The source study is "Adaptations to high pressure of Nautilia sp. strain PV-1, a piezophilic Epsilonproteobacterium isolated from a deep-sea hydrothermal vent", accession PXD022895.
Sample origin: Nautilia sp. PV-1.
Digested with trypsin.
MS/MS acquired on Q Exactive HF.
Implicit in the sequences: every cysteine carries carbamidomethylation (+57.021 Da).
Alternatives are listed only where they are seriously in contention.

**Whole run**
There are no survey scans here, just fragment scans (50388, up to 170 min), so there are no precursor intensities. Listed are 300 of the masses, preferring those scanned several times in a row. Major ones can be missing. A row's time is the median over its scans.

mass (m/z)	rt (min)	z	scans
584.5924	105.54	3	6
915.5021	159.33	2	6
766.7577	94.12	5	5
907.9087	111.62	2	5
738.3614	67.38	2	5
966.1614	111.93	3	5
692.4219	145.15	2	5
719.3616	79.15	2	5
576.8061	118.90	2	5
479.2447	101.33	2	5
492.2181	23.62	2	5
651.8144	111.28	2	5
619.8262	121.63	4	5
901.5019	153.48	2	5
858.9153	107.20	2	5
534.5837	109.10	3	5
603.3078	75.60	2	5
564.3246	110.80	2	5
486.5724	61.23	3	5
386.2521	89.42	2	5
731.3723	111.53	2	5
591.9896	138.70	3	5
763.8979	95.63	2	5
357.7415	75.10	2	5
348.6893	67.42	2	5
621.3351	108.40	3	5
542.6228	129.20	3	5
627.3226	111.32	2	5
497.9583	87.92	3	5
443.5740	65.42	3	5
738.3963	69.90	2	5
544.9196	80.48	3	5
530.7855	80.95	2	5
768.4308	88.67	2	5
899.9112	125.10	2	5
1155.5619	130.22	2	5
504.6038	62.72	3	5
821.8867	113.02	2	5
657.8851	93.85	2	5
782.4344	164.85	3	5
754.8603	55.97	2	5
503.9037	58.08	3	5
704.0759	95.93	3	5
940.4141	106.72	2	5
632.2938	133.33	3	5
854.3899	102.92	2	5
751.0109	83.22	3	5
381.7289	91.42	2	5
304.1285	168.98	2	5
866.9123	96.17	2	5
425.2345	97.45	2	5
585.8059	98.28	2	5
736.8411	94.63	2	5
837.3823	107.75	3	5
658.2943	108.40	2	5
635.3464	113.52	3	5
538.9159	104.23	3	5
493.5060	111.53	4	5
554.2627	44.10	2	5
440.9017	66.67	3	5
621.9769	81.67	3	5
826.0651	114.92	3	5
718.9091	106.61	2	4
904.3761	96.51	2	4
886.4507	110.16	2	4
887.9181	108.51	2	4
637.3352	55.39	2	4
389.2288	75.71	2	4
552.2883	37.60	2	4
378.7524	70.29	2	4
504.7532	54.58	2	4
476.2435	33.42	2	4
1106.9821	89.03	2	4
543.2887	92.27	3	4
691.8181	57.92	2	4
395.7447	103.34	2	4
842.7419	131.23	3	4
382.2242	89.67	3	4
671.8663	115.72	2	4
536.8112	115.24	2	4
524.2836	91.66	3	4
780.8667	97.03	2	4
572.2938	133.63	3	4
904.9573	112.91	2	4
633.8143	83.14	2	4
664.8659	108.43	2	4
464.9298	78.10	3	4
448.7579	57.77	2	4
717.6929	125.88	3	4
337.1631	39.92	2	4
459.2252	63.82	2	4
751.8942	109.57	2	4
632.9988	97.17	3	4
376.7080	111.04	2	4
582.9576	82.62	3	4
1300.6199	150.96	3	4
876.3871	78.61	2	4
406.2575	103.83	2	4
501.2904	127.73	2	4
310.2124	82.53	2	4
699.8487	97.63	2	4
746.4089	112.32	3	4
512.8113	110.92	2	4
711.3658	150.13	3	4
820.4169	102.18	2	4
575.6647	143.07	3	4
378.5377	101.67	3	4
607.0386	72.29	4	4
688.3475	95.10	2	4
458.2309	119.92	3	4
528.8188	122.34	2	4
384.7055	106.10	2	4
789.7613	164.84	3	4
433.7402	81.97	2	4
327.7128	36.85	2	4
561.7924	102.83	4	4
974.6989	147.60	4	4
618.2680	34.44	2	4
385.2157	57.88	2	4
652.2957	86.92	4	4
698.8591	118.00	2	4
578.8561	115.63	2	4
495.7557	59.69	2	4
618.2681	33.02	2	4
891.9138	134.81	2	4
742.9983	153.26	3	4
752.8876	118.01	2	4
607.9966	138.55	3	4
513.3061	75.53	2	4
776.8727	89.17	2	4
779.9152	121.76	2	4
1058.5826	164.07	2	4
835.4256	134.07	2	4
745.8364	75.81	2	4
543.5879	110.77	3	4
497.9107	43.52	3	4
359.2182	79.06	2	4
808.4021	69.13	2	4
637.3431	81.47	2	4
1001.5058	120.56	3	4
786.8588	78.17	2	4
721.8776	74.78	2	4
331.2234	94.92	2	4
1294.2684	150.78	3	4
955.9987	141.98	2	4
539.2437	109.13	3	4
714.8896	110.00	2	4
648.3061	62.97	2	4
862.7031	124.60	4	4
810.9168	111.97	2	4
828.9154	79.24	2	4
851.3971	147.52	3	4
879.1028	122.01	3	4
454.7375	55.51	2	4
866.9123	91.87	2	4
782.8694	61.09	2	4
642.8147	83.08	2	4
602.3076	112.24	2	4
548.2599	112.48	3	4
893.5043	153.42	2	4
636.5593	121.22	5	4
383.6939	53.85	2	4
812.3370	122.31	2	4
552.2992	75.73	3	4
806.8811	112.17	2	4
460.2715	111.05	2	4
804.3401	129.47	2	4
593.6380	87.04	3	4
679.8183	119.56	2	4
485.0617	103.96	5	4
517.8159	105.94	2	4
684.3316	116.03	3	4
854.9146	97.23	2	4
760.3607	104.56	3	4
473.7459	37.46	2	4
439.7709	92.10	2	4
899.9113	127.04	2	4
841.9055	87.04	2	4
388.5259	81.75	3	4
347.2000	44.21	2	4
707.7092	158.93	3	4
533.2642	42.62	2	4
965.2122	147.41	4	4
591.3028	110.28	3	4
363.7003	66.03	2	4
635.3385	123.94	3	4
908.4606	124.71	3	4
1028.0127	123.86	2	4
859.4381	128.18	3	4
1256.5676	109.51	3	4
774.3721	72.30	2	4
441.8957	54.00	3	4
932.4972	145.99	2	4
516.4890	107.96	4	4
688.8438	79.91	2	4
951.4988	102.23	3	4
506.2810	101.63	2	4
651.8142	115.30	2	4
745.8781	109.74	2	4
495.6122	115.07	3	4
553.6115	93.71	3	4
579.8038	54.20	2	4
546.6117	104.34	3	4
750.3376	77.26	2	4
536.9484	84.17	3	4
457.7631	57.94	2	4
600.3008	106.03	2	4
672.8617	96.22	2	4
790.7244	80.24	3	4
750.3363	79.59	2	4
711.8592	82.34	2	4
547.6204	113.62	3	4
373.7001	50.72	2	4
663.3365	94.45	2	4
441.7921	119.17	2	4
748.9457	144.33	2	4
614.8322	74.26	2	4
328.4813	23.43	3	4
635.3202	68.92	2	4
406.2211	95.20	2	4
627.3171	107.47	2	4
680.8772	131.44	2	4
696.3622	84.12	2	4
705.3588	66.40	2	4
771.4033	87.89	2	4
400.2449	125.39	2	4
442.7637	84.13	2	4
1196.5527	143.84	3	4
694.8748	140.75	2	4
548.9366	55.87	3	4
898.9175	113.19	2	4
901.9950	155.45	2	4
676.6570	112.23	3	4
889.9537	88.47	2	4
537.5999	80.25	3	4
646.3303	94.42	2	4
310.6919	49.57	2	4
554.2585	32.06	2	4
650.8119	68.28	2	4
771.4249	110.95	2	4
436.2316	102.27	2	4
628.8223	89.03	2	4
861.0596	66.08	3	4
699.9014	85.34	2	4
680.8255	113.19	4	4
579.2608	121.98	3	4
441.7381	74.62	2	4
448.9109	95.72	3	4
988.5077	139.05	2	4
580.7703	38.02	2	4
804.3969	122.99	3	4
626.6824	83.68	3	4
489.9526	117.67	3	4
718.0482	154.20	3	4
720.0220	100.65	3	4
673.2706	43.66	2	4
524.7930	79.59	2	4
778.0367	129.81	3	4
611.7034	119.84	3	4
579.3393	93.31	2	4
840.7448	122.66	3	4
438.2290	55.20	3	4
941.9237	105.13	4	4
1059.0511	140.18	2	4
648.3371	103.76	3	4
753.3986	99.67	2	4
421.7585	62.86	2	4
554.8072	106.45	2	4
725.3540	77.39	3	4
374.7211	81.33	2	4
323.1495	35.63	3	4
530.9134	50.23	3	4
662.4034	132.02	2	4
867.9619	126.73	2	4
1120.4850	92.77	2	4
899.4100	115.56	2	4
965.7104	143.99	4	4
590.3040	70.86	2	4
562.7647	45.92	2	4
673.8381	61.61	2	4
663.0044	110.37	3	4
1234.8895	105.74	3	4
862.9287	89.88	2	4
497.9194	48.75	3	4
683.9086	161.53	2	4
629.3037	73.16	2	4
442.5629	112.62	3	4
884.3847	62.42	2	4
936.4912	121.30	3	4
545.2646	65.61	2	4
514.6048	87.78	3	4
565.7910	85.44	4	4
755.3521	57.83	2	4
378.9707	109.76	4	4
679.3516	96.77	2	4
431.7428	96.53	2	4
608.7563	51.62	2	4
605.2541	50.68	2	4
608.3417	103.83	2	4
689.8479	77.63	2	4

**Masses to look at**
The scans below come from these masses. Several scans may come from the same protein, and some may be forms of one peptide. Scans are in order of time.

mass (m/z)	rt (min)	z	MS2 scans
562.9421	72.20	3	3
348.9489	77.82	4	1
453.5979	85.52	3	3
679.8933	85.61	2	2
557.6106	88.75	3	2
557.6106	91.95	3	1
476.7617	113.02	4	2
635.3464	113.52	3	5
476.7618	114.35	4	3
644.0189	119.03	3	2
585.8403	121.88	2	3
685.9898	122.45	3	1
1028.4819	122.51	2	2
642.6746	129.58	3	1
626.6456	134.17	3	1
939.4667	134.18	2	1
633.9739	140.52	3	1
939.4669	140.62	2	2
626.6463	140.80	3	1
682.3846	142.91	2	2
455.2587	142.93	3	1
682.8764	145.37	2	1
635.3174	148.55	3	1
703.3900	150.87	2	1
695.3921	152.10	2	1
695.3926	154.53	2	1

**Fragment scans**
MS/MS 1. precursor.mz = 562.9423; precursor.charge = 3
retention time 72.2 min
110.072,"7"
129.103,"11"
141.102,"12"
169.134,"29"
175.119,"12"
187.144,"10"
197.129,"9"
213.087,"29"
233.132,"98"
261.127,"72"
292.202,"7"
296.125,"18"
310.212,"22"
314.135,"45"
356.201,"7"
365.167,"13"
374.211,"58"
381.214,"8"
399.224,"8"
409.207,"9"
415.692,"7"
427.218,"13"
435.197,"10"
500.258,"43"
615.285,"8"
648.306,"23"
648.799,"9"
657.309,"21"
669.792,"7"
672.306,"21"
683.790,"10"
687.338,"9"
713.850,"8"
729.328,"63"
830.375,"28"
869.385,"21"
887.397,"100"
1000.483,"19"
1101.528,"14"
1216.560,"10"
Top hit: M(+15.99)ILPDTLGTGGDSHTR (0.99)
Protein: Aconitate hydratase B (acnB, B9L6J0, Nautilia profundicola)
Annotated peaks:
imm. H 110.072
y1 175.119
b2-CH4SO 197.129
int PD 213.087
a2 233.132
b2 261.127
int PDT-H2O 296.125
b3-CH4SO 310.212
int PDT 314.135
b3-H2O 356.201
y7++ 365.167
b3 374.211
y8++ 415.692
int LPDT 427.218
y9-H2O++ 435.197
y4 500.258
y5 615.285
y13-H2O++ 648.306
y13-NH3++ 648.799
y13++ 657.309
y6 672.306
b6 687.338
y14++ 713.850
y7 729.328
y8 830.375
y9-H2O 869.385
y9 887.397
y10 1000.483
y11 1101.528
y12 1216.560

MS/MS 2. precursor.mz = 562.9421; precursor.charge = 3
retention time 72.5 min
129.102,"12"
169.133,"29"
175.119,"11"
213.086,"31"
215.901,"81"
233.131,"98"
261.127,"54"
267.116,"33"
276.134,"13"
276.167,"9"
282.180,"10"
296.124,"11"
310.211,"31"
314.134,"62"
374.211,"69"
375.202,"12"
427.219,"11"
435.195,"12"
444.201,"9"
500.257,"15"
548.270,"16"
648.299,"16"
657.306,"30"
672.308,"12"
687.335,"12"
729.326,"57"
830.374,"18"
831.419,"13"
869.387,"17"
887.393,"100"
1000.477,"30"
The same precursor as scan 1 and at about the same time. The peaks in common include that scan's y1, y4, y6, y7, y8, y9, y10 and y13++.
Top hit: M(+15.99)ILPDTLGTGGDSHTR (0.99)
Protein: Aconitate hydratase B (acnB, B9L6J0, Nautilia profundicola)
Annotated peaks:
y1 175.119
int PD 213.086
a2 233.131
b2 261.127
y2 276.167
int PDT-H2O 296.124
b3-CH4SO 310.211
int PDT 314.134
b3 374.211
int LPDT 427.219
y9-H2O++ 435.195
y9++ 444.201
y4 500.257
y13-H2O++ 648.299
y13++ 657.306
y6 672.308
b6 687.335
y7 729.326
y8 830.374
y9-H2O 869.387
y9 887.393
y10 1000.477

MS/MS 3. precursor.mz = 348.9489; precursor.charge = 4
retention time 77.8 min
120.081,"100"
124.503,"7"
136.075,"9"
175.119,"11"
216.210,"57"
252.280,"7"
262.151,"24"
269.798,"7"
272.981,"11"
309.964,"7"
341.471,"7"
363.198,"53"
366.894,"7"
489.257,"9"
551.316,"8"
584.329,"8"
Top hit: LHHTLPAFITSR (0.90)
Protein: Aconitate hydratase B (acnB, B9L6J0, Nautilia profundicola)
Annotated peaks:
imm. F 120.081
y1 175.119
y2 262.151
y3 363.198
b4 489.257
b5-H2O 584.329

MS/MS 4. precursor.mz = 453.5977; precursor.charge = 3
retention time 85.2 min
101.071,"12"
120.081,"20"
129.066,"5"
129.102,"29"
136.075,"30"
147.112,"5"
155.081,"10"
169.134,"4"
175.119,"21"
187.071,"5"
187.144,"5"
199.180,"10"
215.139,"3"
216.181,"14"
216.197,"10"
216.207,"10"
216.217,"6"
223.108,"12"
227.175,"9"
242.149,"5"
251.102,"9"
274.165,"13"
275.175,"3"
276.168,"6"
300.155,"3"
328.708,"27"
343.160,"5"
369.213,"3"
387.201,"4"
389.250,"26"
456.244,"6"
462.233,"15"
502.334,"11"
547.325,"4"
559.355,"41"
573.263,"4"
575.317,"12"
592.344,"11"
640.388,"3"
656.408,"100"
Top hit: FKGELQPGITLR (0.99)
Protein: Aconitate hydratase B (acnB, B9L6J0, Nautilia profundicola)
Annotated peaks:
imm. Q 101.071
imm. F 120.081
int PG 155.081
y1 175.119
int GE 187.071
int IT-CO 187.144
int IT 215.139
b4-NH3++ 223.108
int LQ 242.149
b2 276.168
int GEL 300.155
y6++ 328.708
int PGIT 369.213
y3 389.250
b4 462.233
y4 502.334
a5 547.325
y5 559.355
b5 575.317
y6 656.408

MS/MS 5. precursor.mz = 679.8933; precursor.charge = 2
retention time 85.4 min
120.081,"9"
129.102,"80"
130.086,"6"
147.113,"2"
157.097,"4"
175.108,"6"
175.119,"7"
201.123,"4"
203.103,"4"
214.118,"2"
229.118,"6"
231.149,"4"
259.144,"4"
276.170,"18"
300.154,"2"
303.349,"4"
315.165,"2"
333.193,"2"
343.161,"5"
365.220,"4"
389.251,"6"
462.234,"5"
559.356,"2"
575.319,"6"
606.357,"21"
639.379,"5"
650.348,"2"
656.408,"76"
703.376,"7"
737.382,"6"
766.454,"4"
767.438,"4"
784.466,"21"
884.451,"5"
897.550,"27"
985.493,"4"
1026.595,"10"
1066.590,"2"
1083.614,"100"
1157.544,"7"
The same neutral mass as scan 4, in a different charge state and at about the same time. Shared peaks include scan 4's b2, b4, b5, y1, y3, y5 and y6.
Top hit: FKGELQPGITLR (0.99)
Protein: Aconitate hydratase B (acnB, B9L6J0, Nautilia profundicola)
Annotated peaks:
imm. F 120.081
y1 175.119
b2-NH3 259.144
b2 276.170
int GEL 300.154
int KGE 315.165
b3 333.193
y3 389.251
b4 462.234
y5 559.356
b5 575.319
y11++ 606.357
y6-NH3 639.379
y6 656.408
b6 703.376
y7-H2O 766.454
y7-NH3 767.438
y7 784.466
y8 897.550
y9 1026.595
y10-NH3 1066.590
y10 1083.614

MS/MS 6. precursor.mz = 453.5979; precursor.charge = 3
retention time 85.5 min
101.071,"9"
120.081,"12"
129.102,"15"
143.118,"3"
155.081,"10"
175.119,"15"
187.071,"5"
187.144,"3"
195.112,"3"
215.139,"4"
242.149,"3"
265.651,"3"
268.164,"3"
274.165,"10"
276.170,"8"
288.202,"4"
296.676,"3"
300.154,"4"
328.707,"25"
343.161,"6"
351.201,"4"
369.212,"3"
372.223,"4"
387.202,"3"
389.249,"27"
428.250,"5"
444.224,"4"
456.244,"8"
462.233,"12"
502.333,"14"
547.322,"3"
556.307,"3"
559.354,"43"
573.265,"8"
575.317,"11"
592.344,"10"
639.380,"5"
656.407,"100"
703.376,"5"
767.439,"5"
The same neutral mass as scan 5, at another charge and at about the same time. Recurring here: scan 5's b2, b4, b5, b6, y1, y3, y5 and y6.
Top hit: FKGELQPGITLR (0.98)
Protein: Aconitate hydratase B (acnB, B9L6J0, Nautilia profundicola)
Annotated peaks:
imm. Q 101.071
imm. F 120.081
int PG 155.081
y1 175.119
int GE 187.071
int IT-CO 187.144
int IT 215.139
int LQ 242.149
int PGI 268.164
b2 276.170
y2 288.202
int GEL 300.154
y6++ 328.707
int PGIT 369.212
y3-NH3 372.223
y3 389.249
int KGEL 428.250
b4-H2O 444.224
b4 462.233
y4 502.333
a5 547.322
y5 559.354
b5 575.317
y6-NH3 639.380
y6 656.407
b6 703.376
y7-NH3 767.439

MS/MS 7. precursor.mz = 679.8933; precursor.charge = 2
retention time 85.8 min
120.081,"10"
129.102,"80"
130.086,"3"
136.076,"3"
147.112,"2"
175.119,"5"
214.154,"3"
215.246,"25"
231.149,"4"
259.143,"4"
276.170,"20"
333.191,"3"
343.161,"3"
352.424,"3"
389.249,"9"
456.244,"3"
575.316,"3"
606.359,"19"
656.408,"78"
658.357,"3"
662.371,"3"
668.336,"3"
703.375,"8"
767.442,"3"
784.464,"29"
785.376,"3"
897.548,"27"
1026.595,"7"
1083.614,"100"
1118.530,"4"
The same precursor as scan 5 and at about the same time. Recurring here: scan 5's y1, y3, y6, y7, y8, y9, y10 and y11++.
Top hit: FKGELQPGITLR (0.99)
Protein: Aconitate hydratase B (acnB, B9L6J0, Nautilia profundicola)
Annotated peaks:
imm. F 120.081
y1 175.119
b2-NH3 259.143
b2 276.170
b3 333.191
y3 389.249
b5 575.316
y11++ 606.359
y6 656.408
b6 703.375
y7-NH3 767.442
y7 784.464
y8 897.548
y9 1026.595
y10 1083.614

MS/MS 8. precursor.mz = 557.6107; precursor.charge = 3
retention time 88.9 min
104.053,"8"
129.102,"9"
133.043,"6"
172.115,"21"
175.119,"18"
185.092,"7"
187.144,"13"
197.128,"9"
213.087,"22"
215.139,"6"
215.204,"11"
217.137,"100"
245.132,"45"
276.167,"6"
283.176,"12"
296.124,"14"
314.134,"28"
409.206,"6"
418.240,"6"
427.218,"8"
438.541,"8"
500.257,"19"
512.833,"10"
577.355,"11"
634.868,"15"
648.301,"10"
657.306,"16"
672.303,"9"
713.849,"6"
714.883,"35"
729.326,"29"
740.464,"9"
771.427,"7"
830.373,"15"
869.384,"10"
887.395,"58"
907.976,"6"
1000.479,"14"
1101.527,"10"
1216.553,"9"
Relative to scan 2, this peptide measures about 15.99 Da lighter. Recurring here: scan 2's y2, y4, y6, y7, y8, y9, y10 and y13++. Shifted by that mass: scan 2's b2 to 245.132.
Top hit: MILPDTLGTGGDSHTR (0.99)
Protein: Aconitate hydratase B (acnB, B9L6J0, Nautilia profundicola)
Annotated peaks:
imm. M 104.053
y1 175.119
int PD-CO 185.092
int TL-CO 187.144
int TL-H2O 197.128
int PD 213.087
int TL 215.139
a2 217.137
b2 245.132
y2 276.167
int PDT-H2O 296.124
int PDT 314.134
int LPDT 427.218
y13+++ 438.541
y4 500.257
y13-H2O++ 648.301
y13++ 657.306
y6 672.303
y14++ 713.849
y7 729.326
y8 830.373
y9-H2O 869.384
y9 887.395
y10 1000.479
y11 1101.527
y12 1216.553

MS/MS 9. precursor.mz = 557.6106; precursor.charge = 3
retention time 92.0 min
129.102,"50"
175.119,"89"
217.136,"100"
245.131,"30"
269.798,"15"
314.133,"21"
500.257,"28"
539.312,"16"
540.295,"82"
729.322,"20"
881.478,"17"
The same precursor as scan 8, but 3 min later. Recurring here: scan 8's b2, y1, y4 and y7.
Top hit: MILPDTLGTGGDSHTR (0.90)
Protein: Aconitate hydratase B (acnB, B9L6J0, Nautilia profundicola)
Annotated peaks:
y1 175.119
a2 217.136
b2 245.131
int PDT 314.133
y4 500.257
y7 729.322

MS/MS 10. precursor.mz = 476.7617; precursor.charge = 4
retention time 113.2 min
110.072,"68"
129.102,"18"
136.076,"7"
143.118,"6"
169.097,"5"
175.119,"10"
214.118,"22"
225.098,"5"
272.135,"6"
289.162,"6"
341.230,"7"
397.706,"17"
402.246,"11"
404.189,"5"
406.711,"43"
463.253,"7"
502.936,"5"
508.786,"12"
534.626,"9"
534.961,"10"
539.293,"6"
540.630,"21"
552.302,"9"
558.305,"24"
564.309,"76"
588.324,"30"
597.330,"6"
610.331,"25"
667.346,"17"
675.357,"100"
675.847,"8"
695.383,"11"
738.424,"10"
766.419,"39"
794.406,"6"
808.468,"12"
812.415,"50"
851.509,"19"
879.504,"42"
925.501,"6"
Top hit: GGVALRPGDGVIHSWLNR (0.99)
Protein: Aconitate hydratase B (acnB, B9L6J0, Nautilia profundicola)
Annotated peaks:
imm. H 110.072
y1 175.119
b3 214.118
int HS 225.098
y2-NH3 272.135
y2 289.162
int ALR 341.230
y6-H2O++ 397.706
y3 402.246
y6++ 406.711
y7++ 463.253
y13+++ 502.936
b16+++ 539.293
y14+++ 540.630
y15+++ 564.309
y4 588.324
y16+++ 597.330
y5 675.357
y12++ 675.847
y6-H2O 794.406
y6 812.415
y7 925.501

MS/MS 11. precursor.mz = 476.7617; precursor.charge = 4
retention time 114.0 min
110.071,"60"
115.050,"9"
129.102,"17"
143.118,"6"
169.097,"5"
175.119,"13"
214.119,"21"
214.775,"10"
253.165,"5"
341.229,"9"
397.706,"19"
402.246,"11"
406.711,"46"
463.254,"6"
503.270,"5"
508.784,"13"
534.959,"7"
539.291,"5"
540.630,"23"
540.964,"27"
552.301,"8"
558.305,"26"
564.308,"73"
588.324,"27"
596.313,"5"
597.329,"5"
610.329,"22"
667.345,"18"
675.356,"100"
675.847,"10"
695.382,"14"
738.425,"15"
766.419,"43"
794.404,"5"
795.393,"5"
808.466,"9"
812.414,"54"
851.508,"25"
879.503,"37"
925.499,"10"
The same precursor as scan 10. Shared peaks include scan 10's y6, y6++, y7, y7++, y12++, y14+++, y15+++ and y16+++.
Top hit: GGVALRPGDGVIHSWLNR (0.99)
Protein: Aconitate hydratase B (acnB, B9L6J0, Nautilia profundicola)
Annotated peaks:
imm. H 110.071
b2 115.050
y1 175.119
b3 214.119
int ALR 341.229
y6-H2O++ 397.706
y3 402.246
y6++ 406.711
y7++ 463.254
b16+++ 539.291
y14+++ 540.630
y14+++ iso1 540.964
y15+++ 564.308
y4 588.324
y16+++ 597.329
y5 675.356
y12++ 675.847
y6-H2O 794.404
y6-NH3 795.393
y6 812.414
y7 925.499

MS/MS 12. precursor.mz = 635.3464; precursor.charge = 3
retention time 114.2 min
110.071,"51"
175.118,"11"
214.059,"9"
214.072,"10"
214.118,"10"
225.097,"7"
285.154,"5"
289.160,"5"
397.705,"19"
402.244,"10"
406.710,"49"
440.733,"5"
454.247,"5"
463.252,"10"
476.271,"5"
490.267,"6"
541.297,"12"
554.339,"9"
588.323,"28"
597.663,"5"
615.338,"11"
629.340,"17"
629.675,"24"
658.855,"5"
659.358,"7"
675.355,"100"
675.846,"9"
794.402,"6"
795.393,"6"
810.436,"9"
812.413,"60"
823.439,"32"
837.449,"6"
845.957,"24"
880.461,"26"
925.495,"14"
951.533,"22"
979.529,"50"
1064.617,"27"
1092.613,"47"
The same neutral mass as scan 10, at another charge. Recurring here: that scan's y3, y4, y5, y6, y6++, y7, y7++ and y12++.
Top hit: GGVALRPGDGVIHSWLNR (0.99)
Protein: Aconitate hydratase B (acnB, B9L6J0, Nautilia profundicola)
Annotated peaks:
imm. H 110.071
y1 175.118
b3 214.118
int HS 225.097
b4 285.154
y2 289.160
y6-H2O++ 397.705
y3 402.244
y6++ 406.710
b10++ 440.733
y7-H2O++ 454.247
y7++ 463.252
b11++ 490.267
y9++ 541.297
b6 554.339
y4 588.323
b13++ 615.338
parent-H2O+++ 629.340
parent-NH3+++ 629.675
b14++ 658.855
b14++ iso1 659.358
y5 675.355
y12++ 675.846
y6-H2O 794.402
y6-NH3 795.393
y14++ 810.436
y6 812.413
b9 823.439
y15-NH3++ 837.449
y15++ 845.957
b10 880.461
y7 925.495
a11 951.533
b11 979.529
a12 1064.617
b12 1092.613

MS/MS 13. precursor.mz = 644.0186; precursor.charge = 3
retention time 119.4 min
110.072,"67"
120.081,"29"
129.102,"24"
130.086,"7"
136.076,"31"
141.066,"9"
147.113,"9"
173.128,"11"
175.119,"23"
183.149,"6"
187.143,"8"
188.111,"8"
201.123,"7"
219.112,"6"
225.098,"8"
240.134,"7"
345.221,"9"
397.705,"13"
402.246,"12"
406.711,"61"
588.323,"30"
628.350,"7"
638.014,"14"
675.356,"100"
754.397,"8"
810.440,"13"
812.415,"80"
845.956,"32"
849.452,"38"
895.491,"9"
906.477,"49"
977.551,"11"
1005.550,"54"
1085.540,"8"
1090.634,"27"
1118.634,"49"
Against scan 10, this peptide measures about 26.02 Da heavier. Shared peaks include scan 10's y1, y3, y4, y5, y6 and y6++. Shifted by that mass: that scan's b3 to 240.134.
Top hit: (+26.02)-GGVALRPGDGVIHSWLNR (0.75)
Protein: Aconitate hydratase B (acnB, B9L6J0, Nautilia profundicola), if the peptide is right
Annotated peaks:
imm. H 110.072
b2 141.066
y1 175.119
int HS 225.098
b3 240.134
y6-H2O++ 397.705
y3 402.246
y6++ 406.711
y4 588.323
b13++ 628.350
parent-H2O+++ 638.014
y5 675.356
y14++ 810.440
y6 812.415
y15++ 845.956
b9 849.452
y16++ 895.491
b10 906.477
a11 977.551
b11 1005.550
a12 1090.634
b12 1118.634

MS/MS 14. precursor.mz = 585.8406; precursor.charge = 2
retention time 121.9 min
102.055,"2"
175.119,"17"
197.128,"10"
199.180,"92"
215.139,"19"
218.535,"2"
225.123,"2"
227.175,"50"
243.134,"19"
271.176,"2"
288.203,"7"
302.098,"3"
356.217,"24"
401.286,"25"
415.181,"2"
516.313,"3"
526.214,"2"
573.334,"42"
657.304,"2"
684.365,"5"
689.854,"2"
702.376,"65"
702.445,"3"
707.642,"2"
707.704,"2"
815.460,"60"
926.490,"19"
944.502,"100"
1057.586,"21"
Top hit: ILEIEGDIIR (0.99)
Protein: Aconitate hydratase B (acnB, B9L6J0, Nautilia profundicola)
Annotated peaks:
imm. E 102.055
y1 175.119
a2 199.180
int LE-CO 215.139
int LE-H2O 225.123
b2 227.175
int LE 243.134
y2-NH3 271.176
y2 288.203
int EGD 302.098
b3 356.217
y3 401.286
int IEGD 415.181
y4 516.313
y5 573.334
y6-H2O 684.365
y6 702.376
y7 815.460
y8-H2O 926.490
y8 944.502
y9 1057.586

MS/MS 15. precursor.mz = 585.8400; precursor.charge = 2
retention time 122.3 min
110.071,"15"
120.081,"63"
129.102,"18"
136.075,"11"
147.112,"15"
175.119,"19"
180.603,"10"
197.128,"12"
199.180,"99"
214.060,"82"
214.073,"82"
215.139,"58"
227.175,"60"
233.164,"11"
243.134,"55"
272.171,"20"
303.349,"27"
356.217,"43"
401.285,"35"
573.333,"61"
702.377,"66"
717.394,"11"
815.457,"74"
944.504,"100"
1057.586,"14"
Same precursor as scan 14 and at about the same time. The peaks in common include scan 14's b3, y1, y3, y5, y6, y7, y8 and y9.
Top hit: ILEIEGDIIR (0.99)
Protein: Aconitate hydratase B (acnB, B9L6J0, Nautilia profundicola)
Annotated peaks:
y1 175.119
a2 199.180
int LE-CO 215.139
b2 227.175
int LE 243.134
b3 356.217
y3 401.285
y5 573.333
y6 702.377
y7 815.457
y8 944.504
y9 1057.586

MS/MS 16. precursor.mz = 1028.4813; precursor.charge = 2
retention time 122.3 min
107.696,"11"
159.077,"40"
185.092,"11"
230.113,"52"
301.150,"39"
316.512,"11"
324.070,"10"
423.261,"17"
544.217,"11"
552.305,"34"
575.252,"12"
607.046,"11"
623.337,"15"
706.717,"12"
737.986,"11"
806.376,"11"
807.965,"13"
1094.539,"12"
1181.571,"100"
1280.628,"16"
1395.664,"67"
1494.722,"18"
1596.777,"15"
Top hit: SAAACTVDVSEDQVAEYLK (0.99)
Protein: Aconitate hydratase B (acnB, B9L6J0, Nautilia profundicola)
Annotated peaks:
b2 159.077
b3 230.113
b4 301.150
y3 423.261
b6-H2O 544.217
y4 552.305
y5 623.337
y9 1094.539
y10 1181.571
y11 1280.628
y12 1395.664
y13 1494.722

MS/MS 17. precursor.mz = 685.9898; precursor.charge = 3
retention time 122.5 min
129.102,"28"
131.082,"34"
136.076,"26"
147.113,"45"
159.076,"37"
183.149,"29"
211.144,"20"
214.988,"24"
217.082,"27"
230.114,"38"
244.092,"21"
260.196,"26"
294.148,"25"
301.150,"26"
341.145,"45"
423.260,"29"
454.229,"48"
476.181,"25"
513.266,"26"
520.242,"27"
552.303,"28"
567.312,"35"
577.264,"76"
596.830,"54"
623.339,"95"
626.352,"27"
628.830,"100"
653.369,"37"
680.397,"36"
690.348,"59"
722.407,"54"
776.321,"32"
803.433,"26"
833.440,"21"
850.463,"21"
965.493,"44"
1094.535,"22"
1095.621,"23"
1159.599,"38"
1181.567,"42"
Same neutral mass as scan 16, at another charge and at about the same time. Recurring here: scan 16's b2, b3, b4, y3, y4, y5, y9 and y10.
Top hit: SAAACTVDVSEDQVAEYLK (0.99)
Protein: Aconitate hydratase B (acnB, B9L6J0, Nautilia profundicola)
Annotated peaks:
y1-H2O 129.102
a2 131.082
imm. Y 136.076
y1 147.113
b2 159.076
int SE 217.082
b3 230.114
int DQ 244.092
y2 260.196
b4 301.150
y3 423.260
int CTVD 476.181
y4 552.303
y5 623.339
y6 722.407
b8 776.321
y7-NH3 833.440
y7 850.463
y8 965.493
y9 1094.535
y10 1181.567
Likely also present: LPGADLILGPEM(+15.99)K/2 at m/z 685.37, with b2 211.144, y2 294.148, b5 454.229, y4 520.242, b6 567.312, y5 577.264, b7 680.397, y6 690.348, y7 803.433, y11 1159.599

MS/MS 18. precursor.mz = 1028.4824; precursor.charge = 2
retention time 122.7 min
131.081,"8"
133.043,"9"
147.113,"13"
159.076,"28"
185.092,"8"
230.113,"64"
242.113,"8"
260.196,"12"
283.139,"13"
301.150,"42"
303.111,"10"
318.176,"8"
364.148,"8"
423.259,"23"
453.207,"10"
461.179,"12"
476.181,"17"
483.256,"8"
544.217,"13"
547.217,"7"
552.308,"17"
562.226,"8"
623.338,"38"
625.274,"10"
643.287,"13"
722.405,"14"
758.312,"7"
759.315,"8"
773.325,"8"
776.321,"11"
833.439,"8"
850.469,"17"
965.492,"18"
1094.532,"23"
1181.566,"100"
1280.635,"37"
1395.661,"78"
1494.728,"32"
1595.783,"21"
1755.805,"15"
The same precursor as scan 16 and at about the same time. Recurring here: that scan's y3, y4, y5, y9, y10, y11, y12 and y13.
Top hit: SAAACTVDVSEDQVAEYLK (0.99)
Protein: Aconitate hydratase B (acnB, B9L6J0, Nautilia profundicola)
Annotated peaks:
a2 131.081
imm. C(cam) 133.043
y1 147.113
b2 159.076
b3 230.113
y2 260.196
b4-H2O 283.139
b4 301.150
int AAC 303.111
int AEY 364.148
y3 423.259
b5 461.179
int CTVD 476.181
b6-H2O 544.217
y4 552.308
b6 562.226
y5 623.338
b7-H2O 643.287
y6 722.405
b8-H2O 758.312
b8 776.321
y7-NH3 833.439
y7 850.469
y8 965.492
y9 1094.532
y10 1181.566
y11 1280.635
y12 1395.661
y13 1494.728
y14 1595.783
y15 1755.805

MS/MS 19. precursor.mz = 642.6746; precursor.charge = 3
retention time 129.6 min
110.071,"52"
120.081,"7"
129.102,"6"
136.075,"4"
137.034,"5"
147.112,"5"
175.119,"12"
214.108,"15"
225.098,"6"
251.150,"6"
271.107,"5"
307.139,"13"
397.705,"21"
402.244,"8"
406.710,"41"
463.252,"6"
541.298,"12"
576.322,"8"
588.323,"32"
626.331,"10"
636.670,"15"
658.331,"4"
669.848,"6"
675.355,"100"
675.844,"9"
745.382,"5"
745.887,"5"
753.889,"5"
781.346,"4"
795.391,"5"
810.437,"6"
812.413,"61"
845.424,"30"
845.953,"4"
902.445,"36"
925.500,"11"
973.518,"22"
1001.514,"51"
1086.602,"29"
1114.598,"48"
Top hit: unidentified

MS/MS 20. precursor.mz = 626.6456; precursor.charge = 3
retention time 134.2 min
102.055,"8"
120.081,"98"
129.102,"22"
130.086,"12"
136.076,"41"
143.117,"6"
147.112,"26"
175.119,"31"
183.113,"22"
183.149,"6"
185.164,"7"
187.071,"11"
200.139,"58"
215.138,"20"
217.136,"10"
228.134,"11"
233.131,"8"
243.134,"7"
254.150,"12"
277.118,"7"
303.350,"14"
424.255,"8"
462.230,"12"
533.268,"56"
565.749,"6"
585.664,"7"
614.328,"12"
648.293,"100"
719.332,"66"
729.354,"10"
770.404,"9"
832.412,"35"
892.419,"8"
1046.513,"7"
Top hit: NLTIEQAFELADASAER (0.99)
Protein: Aconitate hydratase B (acnB, B9L6J0, Nautilia profundicola)
Annotated peaks:
imm. E 102.055
imm. F 120.081
y1 175.119
int AD 187.071
a2 200.139
int LT 215.138
b2 228.134
int IE 243.134
int FE 277.118
b4-H2O 424.255
y4 462.230
y5 533.268
y6 648.293
y7 719.332
b7 770.404
y8 832.412
b9 1046.513

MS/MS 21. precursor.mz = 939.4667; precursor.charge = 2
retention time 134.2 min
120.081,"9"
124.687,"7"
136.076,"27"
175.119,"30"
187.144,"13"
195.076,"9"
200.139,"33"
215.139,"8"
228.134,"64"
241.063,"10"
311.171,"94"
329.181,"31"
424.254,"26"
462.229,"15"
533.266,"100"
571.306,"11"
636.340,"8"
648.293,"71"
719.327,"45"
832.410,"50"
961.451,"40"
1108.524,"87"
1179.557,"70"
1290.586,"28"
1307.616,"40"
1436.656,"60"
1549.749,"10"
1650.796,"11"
The same neutral mass as scan 20, in a different charge state and at about the same time. Recurring here: that scan's b2, y1, y4, y5, y6, y7 and y8.
Top hit: NLTIEQAFELADASAER (0.99)
Protein: Aconitate hydratase B (acnB, B9L6J0, Nautilia profundicola)
Annotated peaks:
imm. F 120.081
y1 175.119
int LT-CO 187.144
a2 200.139
int LT 215.139
b2 228.134
b3-H2O 311.171
b3 329.181
b4-H2O 424.254
y4 462.229
y5 533.266
b5 571.306
y6 648.293
y7 719.327
y8 832.410
y9 961.451
y10 1108.524
y11 1179.557
y12-NH3 1290.586
y12 1307.616
y13 1436.656
y14 1549.749
y15 1650.796

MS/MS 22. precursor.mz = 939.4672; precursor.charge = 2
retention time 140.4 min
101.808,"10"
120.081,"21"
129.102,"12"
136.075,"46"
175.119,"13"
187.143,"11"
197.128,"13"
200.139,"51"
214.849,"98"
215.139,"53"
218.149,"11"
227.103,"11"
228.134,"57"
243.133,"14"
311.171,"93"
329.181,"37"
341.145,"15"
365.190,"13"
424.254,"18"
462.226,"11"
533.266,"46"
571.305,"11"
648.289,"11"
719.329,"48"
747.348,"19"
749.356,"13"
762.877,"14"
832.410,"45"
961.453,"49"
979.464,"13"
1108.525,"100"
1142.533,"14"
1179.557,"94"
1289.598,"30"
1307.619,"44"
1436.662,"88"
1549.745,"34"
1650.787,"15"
The same precursor as scan 21, but 6 min later. Shared peaks include scan 21's y8, y9, y10, y11, y12, y13, y14 and y15.
Top hit: NLTIEQAFELADASAER (0.99)
Protein: Aconitate hydratase B (acnB, B9L6J0, Nautilia profundicola)
Annotated peaks:
imm. F 120.081
y1 175.119
int LT-CO 187.143
int LT-H2O 197.128
a2 200.139
int LT 215.139
b2 228.134
int IE 243.133
b3-H2O 311.171
b3 329.181
b4-H2O 424.254
y4 462.226
y5 533.266
b5 571.305
y6 648.289
y7 719.329
y8 832.410
y9 961.453
y10 1108.525
y11 1179.557
y12-H2O 1289.598
y12 1307.619
y13 1436.662
y14 1549.745
y15 1650.787

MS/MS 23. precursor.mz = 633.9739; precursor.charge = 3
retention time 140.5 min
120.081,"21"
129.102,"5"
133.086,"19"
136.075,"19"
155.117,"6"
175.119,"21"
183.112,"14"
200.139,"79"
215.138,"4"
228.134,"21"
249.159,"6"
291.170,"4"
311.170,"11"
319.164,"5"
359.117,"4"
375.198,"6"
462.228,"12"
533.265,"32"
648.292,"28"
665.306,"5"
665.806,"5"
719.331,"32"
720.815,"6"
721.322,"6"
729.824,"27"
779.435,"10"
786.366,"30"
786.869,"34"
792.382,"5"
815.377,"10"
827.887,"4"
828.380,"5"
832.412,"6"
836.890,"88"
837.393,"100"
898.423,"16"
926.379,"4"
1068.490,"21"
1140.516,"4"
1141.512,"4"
Relative to scan 22, the neutral mass is about 21.98 Da heavier. The peaks in common include scan 22's b2, y1, y4, y5, y6, y7 and y8.
Top hit: NLTIEQAFELADASAER with a sodium ion in place of a proton (+21.982 Da) (unlocalised) (0.90)
Protein: Aconitate hydratase B (acnB, B9L6J0, Nautilia profundicola)
Annotated peaks:
imm. F 120.081
y1 175.119
a2 200.139
int LT 215.138
b2 228.134
b3-H2O 311.170
y3 375.198
y4 462.228
y5 533.265
y6 648.292
y12++ 665.306
y12++ iso1 665.806
y7 719.331
y13-H2O++ 720.815
y13-H2O++ iso1 721.322
y13++ 729.824
y14++ 786.366
y14++ iso1 786.869
y15-H2O++ 827.887
y15-NH3++ 828.380
y8 832.412
y15++ 836.890
y15++ iso1 837.393
b9 1068.490

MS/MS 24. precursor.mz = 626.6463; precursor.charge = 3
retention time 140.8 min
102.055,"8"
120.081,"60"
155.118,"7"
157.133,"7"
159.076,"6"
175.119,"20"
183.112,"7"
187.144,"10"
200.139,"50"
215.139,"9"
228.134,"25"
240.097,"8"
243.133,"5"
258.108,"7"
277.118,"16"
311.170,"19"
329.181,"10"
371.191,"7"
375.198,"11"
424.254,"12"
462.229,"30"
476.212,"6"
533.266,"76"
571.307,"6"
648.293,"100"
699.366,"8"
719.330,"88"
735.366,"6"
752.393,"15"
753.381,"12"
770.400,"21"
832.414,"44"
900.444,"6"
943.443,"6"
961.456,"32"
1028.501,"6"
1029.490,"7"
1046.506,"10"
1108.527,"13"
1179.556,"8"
Same neutral mass as scan 21, at another charge, but 7 min later. Shared peaks include that scan's y4, y5, y6, y7, y8, y9, y10 and y11.
Top hit: NLTIEQAFELADASAER (0.99)
Protein: Aconitate hydratase B (acnB, B9L6J0, Nautilia profundicola)
Annotated peaks:
imm. E 102.055
imm. F 120.081
int AS 159.076
y1 175.119
int LT-CO 187.144
a2 200.139
int LT 215.139
b2 228.134
int EQ-H2O 240.097
int IE 243.133
int EQ 258.108
int FE 277.118
b3-H2O 311.170
b3 329.181
int IEQ 371.191
y3 375.198
b4-H2O 424.254
y4 462.229
int EQAF 476.212
y5 533.266
b5 571.307
y6 648.293
b6 699.366
y7 719.330
b7-H2O 752.393
b7-NH3 753.381
b7 770.400
y8 832.414
b8-NH3 900.444
y9-H2O 943.443
y9 961.456
b9-H2O 1028.501
b9-NH3 1029.490
b9 1046.506
y10 1108.527
y11 1179.556

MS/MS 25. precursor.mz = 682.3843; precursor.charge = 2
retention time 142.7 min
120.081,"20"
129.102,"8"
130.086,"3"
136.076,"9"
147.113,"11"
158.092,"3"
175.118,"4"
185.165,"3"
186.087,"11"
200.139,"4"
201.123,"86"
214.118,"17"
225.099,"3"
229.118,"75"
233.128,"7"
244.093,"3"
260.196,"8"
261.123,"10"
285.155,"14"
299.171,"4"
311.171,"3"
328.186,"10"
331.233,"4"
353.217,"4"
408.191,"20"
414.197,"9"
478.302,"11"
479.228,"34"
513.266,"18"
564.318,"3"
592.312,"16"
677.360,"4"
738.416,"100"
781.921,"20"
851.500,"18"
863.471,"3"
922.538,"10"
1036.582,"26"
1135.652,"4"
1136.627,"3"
Top hit: DLVNAIPYFAIK (0.99)
Protein: Aconitate hydratase B (acnB, B9L6J0, Nautilia profundicola)
Annotated peaks:
imm. F 120.081
y1-H2O 129.102
y1-NH3 130.086
imm. Y 136.076
y1 147.113
int NA-CO 158.092
int NA 186.087
a2 201.123
int VN 214.118
b2 229.118
int PY-CO 233.128
y2 260.196
int PY 261.123
int VNA 285.155
int NAI 299.171
b3 328.186
y3 331.233
int PYF 408.191
y4 478.302
int PYFA 479.228
b5 513.266
int PYFAI 592.312
y6 738.416
y7 851.500
y8 922.538
y9 1036.582
y10 1135.652

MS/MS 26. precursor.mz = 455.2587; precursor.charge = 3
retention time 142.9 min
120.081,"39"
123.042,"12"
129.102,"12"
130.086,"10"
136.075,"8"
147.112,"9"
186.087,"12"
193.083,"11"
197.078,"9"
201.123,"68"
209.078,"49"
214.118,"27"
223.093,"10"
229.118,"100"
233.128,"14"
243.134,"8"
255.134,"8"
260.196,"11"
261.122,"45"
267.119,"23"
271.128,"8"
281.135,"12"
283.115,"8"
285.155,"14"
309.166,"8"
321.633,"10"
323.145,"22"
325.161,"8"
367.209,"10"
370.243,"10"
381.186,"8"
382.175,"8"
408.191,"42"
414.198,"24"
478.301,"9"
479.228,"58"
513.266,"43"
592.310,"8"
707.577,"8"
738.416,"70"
The same neutral mass as scan 25, in a different charge state and at about the same time. The peaks in common include that scan's b2, b5, y1, y2, y4 and y6.
Top hit: DLVNAIPYFAIK (0.99)
Protein: Aconitate hydratase B (acnB, B9L6J0, Nautilia profundicola)
Annotated peaks:
imm. F 120.081
y1-H2O 129.102
y1-NH3 130.086
imm. Y 136.075
y1 147.112
int NA 186.087
a2 201.123
int VN 214.118
b2 229.118
int PY-CO 233.128
y2 260.196
int PY 261.122
int VNA 285.155
int YFA 382.175
int PYF 408.191
y4 478.301
int PYFA 479.228
b5 513.266
int PYFAI 592.310
y6 738.416

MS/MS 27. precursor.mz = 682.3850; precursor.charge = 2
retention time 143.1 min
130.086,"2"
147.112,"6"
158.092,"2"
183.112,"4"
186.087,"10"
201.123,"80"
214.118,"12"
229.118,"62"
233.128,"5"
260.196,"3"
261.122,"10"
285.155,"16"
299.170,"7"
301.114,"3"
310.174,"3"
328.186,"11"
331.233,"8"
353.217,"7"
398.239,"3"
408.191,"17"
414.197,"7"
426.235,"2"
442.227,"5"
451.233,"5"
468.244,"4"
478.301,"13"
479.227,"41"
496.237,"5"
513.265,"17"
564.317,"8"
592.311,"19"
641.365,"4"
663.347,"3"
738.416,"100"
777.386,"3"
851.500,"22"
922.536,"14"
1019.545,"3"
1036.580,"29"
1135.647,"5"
The same neutral mass as scan 26, in a different charge state and at about the same time. The peaks in common include scan 26's b2, b5, y1, y2, y4 and y6.
Top hit: DLVNAIPYFAIK (0.99)
Protein: Aconitate hydratase B (acnB, B9L6J0, Nautilia profundicola)
Annotated peaks:
y1-NH3 130.086
y1 147.112
int NA-CO 158.092
int NA 186.087
a2 201.123
int VN 214.118
b2 229.118
int PY-CO 233.128
y2 260.196
int PY 261.122
int VNA 285.155
int NAI 299.170
b3-H2O 310.174
b3 328.186
y3 331.233
int LVNA 398.239
int PYF 408.191
b4 442.227
y4 478.301
int PYFA 479.227
b5-NH3 496.237
b5 513.265
int PYFAI 592.311
y5 641.365
y6 738.416
y7 851.500
y8 922.536
y9-NH3 1019.545
y9 1036.580
y10 1135.647

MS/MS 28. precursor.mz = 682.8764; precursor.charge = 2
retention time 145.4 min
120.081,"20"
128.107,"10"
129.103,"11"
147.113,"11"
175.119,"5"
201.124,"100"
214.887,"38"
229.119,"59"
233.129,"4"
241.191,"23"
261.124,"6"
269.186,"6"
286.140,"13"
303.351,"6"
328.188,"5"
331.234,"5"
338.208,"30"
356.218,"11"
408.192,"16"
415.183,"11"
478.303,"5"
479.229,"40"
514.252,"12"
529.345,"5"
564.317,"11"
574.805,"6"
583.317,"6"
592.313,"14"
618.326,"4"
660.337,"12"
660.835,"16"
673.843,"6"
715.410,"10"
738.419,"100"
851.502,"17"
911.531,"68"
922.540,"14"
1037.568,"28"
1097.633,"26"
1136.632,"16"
Relative to scan 27, the neutral mass is about 0.98 Da heavier. Recurring here: scan 27's b2, b3, y1, y3, y4, y6, y7 and y8. Shifted by that mass: scan 27's b5 to 514.252, y9 to 1037.568, y10 to 1136.632.
Top hit: DLVN(+0.98)AIPYFAIK (0.99)
Protein: Aconitate hydratase B (acnB, B9L6J0, Nautilia profundicola)
Annotated peaks:
imm. F 120.081
y1-H2O 129.103
y1 147.113
a2 201.124
b2 229.119
int PY-CO 233.129
int PY 261.124
int VN(+0.98)A 286.140
b3 328.188
y3 331.234
int PYF 408.192
y4 478.303
int PYFA 479.229
b5 514.252
int PYFAI 592.313
y6 738.419
y7 851.502
y8 922.540
y9 1037.568
y10 1136.632

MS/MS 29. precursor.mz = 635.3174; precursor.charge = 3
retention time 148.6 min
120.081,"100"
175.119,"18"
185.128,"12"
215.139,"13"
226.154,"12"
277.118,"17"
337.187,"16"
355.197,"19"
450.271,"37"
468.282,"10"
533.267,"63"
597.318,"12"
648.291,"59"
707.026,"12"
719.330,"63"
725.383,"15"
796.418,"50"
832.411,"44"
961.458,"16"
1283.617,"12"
Against scan 22, this peptide measures about 26.01 Da heavier. The peaks in common include scan 22's y1, y5, y6, y7, y8 and y9. Moved by the same mass: scan 22's b3 to 355.197, b5 to 597.318.
Top hit: (+26.02)-NLTIEQAFELADASAER (0.90)
Protein: Aconitate hydratase B (acnB, B9L6J0, Nautilia profundicola)
Annotated peaks:
imm. F 120.081
y1 175.119
int LA 185.128
int LT 215.139
a2 226.154
int FE 277.118
b3-H2O 337.187
b3 355.197
b4-H2O 450.271
b4 468.282
y5 533.267
b5 597.318
y6 648.291
y7 719.330
b6 725.383
b7 796.418
y8 832.411
y9 961.458

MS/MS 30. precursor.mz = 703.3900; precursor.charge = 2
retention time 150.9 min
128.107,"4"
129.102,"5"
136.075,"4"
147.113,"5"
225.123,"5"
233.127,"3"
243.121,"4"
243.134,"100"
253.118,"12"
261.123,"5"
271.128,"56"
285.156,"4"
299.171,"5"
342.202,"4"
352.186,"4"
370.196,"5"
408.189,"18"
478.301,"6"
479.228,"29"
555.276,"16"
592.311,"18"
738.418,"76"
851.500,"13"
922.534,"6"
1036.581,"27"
Relative to scan 27, this peptide measures about 42.01 Da heavier. Shared peaks include scan 27's y1, y4, y6, y7, y8 and y9. Moved by the same mass: scan 27's b2 to 271.128, b3 to 370.196, b5 to 555.276.
Top hit: (+42.01)-DLVNAIPYFAIK (0.80)
Protein: Aconitate hydratase B (acnB, B9L6J0, Nautilia profundicola), if the peptide is right
Annotated peaks:
y1-H2O 129.102
imm. Y 136.075
y1 147.113
int PY-CO 233.127
a2 243.134
b2-H2O 253.118
int PY 261.123
b2 271.128
int VNA 285.156
int NAI 299.171
a3 342.202
b3-H2O 352.186
b3 370.196
int PYF 408.189
y4 478.301
int PYFA 479.228
b5 555.276
int PYFAI 592.311
y6 738.418
y7 851.500
y8 922.534
y9 1036.581

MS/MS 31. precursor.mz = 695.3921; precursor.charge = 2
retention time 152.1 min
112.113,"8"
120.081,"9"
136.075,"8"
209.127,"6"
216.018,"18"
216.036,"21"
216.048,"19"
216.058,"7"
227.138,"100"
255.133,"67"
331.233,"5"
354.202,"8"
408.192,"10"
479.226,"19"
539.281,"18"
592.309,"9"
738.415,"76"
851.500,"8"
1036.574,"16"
Top hit: (+26.02)-DLVNAIPYFAIK (0.40)
Protein: Aconitate hydratase B (acnB, B9L6J0, Nautilia profundicola), if the peptide is right
Annotated peaks:
imm. F 120.081
imm. Y 136.075
a2 227.138
b2 255.133
y3 331.233
b3 354.202
int PYF 408.192
int PYFA 479.226
b5 539.281
int PYFAI 592.309
y6 738.415
y7 851.500
y9 1036.574

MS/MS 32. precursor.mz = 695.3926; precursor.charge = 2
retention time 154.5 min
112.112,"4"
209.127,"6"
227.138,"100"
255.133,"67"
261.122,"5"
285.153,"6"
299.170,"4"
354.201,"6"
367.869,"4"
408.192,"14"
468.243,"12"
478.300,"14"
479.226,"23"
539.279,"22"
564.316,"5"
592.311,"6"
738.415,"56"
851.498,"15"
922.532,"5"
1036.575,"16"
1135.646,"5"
Compared with scan 27, this peptide measures about 26.02 Da heavier. The peaks in common include that scan's y4, y6, y7, y8, y9 and y10. Moved by the same mass: scan 27's b2 to 255.133, b3 to 354.201, b4 to 468.243, b5 to 539.279.
Top hit: (+26.02)-DLVNAIPYFAIK (0.85)
Protein: Aconitate hydratase B (acnB, B9L6J0, Nautilia profundicola)
Annotated peaks:
a2 227.138
b2 255.133
int PY 261.122
int VNA 285.153
int NAI 299.170
b3 354.201
int PYF 408.192
b4 468.243
y4 478.300
int PYFA 479.226
b5 539.279
int PYFAI 592.311
y6 738.415
y7 851.498
y8 922.532
y9 1036.575
y10 1135.646

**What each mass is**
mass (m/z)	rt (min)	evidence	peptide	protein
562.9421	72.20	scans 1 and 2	M(+15.99)ILPDTLGTGGDSHTR	acnB
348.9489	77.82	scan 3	LHHTLPAFITSR	acnB
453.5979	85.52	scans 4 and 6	FKGELQPGITLR	acnB
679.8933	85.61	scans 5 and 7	FKGELQPGITLR	acnB
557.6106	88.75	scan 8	MILPDTLGTGGDSHTR	acnB
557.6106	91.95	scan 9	MILPDTLGTGGDSHTR	acnB
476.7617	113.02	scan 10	GGVALRPGDGVIHSWLNR	acnB
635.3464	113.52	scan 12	GGVALRPGDGVIHSWLNR	acnB
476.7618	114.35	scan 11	GGVALRPGDGVIHSWLNR	acnB
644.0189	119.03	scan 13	(+26.02)-GGVALRPGDGVIHSWLNR (uncertain)	acnB, if the peptide is right
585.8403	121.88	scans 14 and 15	ILEIEGDIIR	acnB
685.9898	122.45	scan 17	SAAACTVDVSEDQVAEYLK	acnB
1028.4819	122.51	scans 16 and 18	SAAACTVDVSEDQVAEYLK	acnB
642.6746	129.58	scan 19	unknown	-
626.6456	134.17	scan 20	NLTIEQAFELADASAER	acnB
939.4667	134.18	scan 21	NLTIEQAFELADASAER	acnB
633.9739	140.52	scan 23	NLTIEQAFELADASAER + a sodium ion in place of a proton (+21.982 Da) (site open)	acnB
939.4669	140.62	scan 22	NLTIEQAFELADASAER	acnB
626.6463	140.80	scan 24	NLTIEQAFELADASAER	acnB
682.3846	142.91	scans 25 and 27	DLVNAIPYFAIK	acnB
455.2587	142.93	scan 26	DLVNAIPYFAIK	acnB
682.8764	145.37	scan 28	DLVN(+0.98)AIPYFAIK	acnB
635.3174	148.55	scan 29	(+26.02)-NLTIEQAFELADASAER	acnB
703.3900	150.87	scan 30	(+42.01)-DLVNAIPYFAIK (uncertain)	acnB, if the peptide is right
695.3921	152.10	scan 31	(+26.02)-DLVNAIPYFAIK (only a guess)	acnB, if the peptide is right
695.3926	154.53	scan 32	(+26.02)-DLVNAIPYFAIK	acnB

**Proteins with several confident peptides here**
- Scans 1, 2, 3, 4, 5, 6, 7, 8, 9, 10, 11, 12, 14, 15, 16, 17, 18, 20, 21, 22, 23, 24, 25, 26, 27, 28, 29 and 32: 8 peptides of Aconitate hydratase B (acnB, B9L6J0, Nautilia profundicola). These scans cover residues 450-495, 530-553 and 572-617 of its 864 residues. Scans 13, 30 and 31 may belong here too.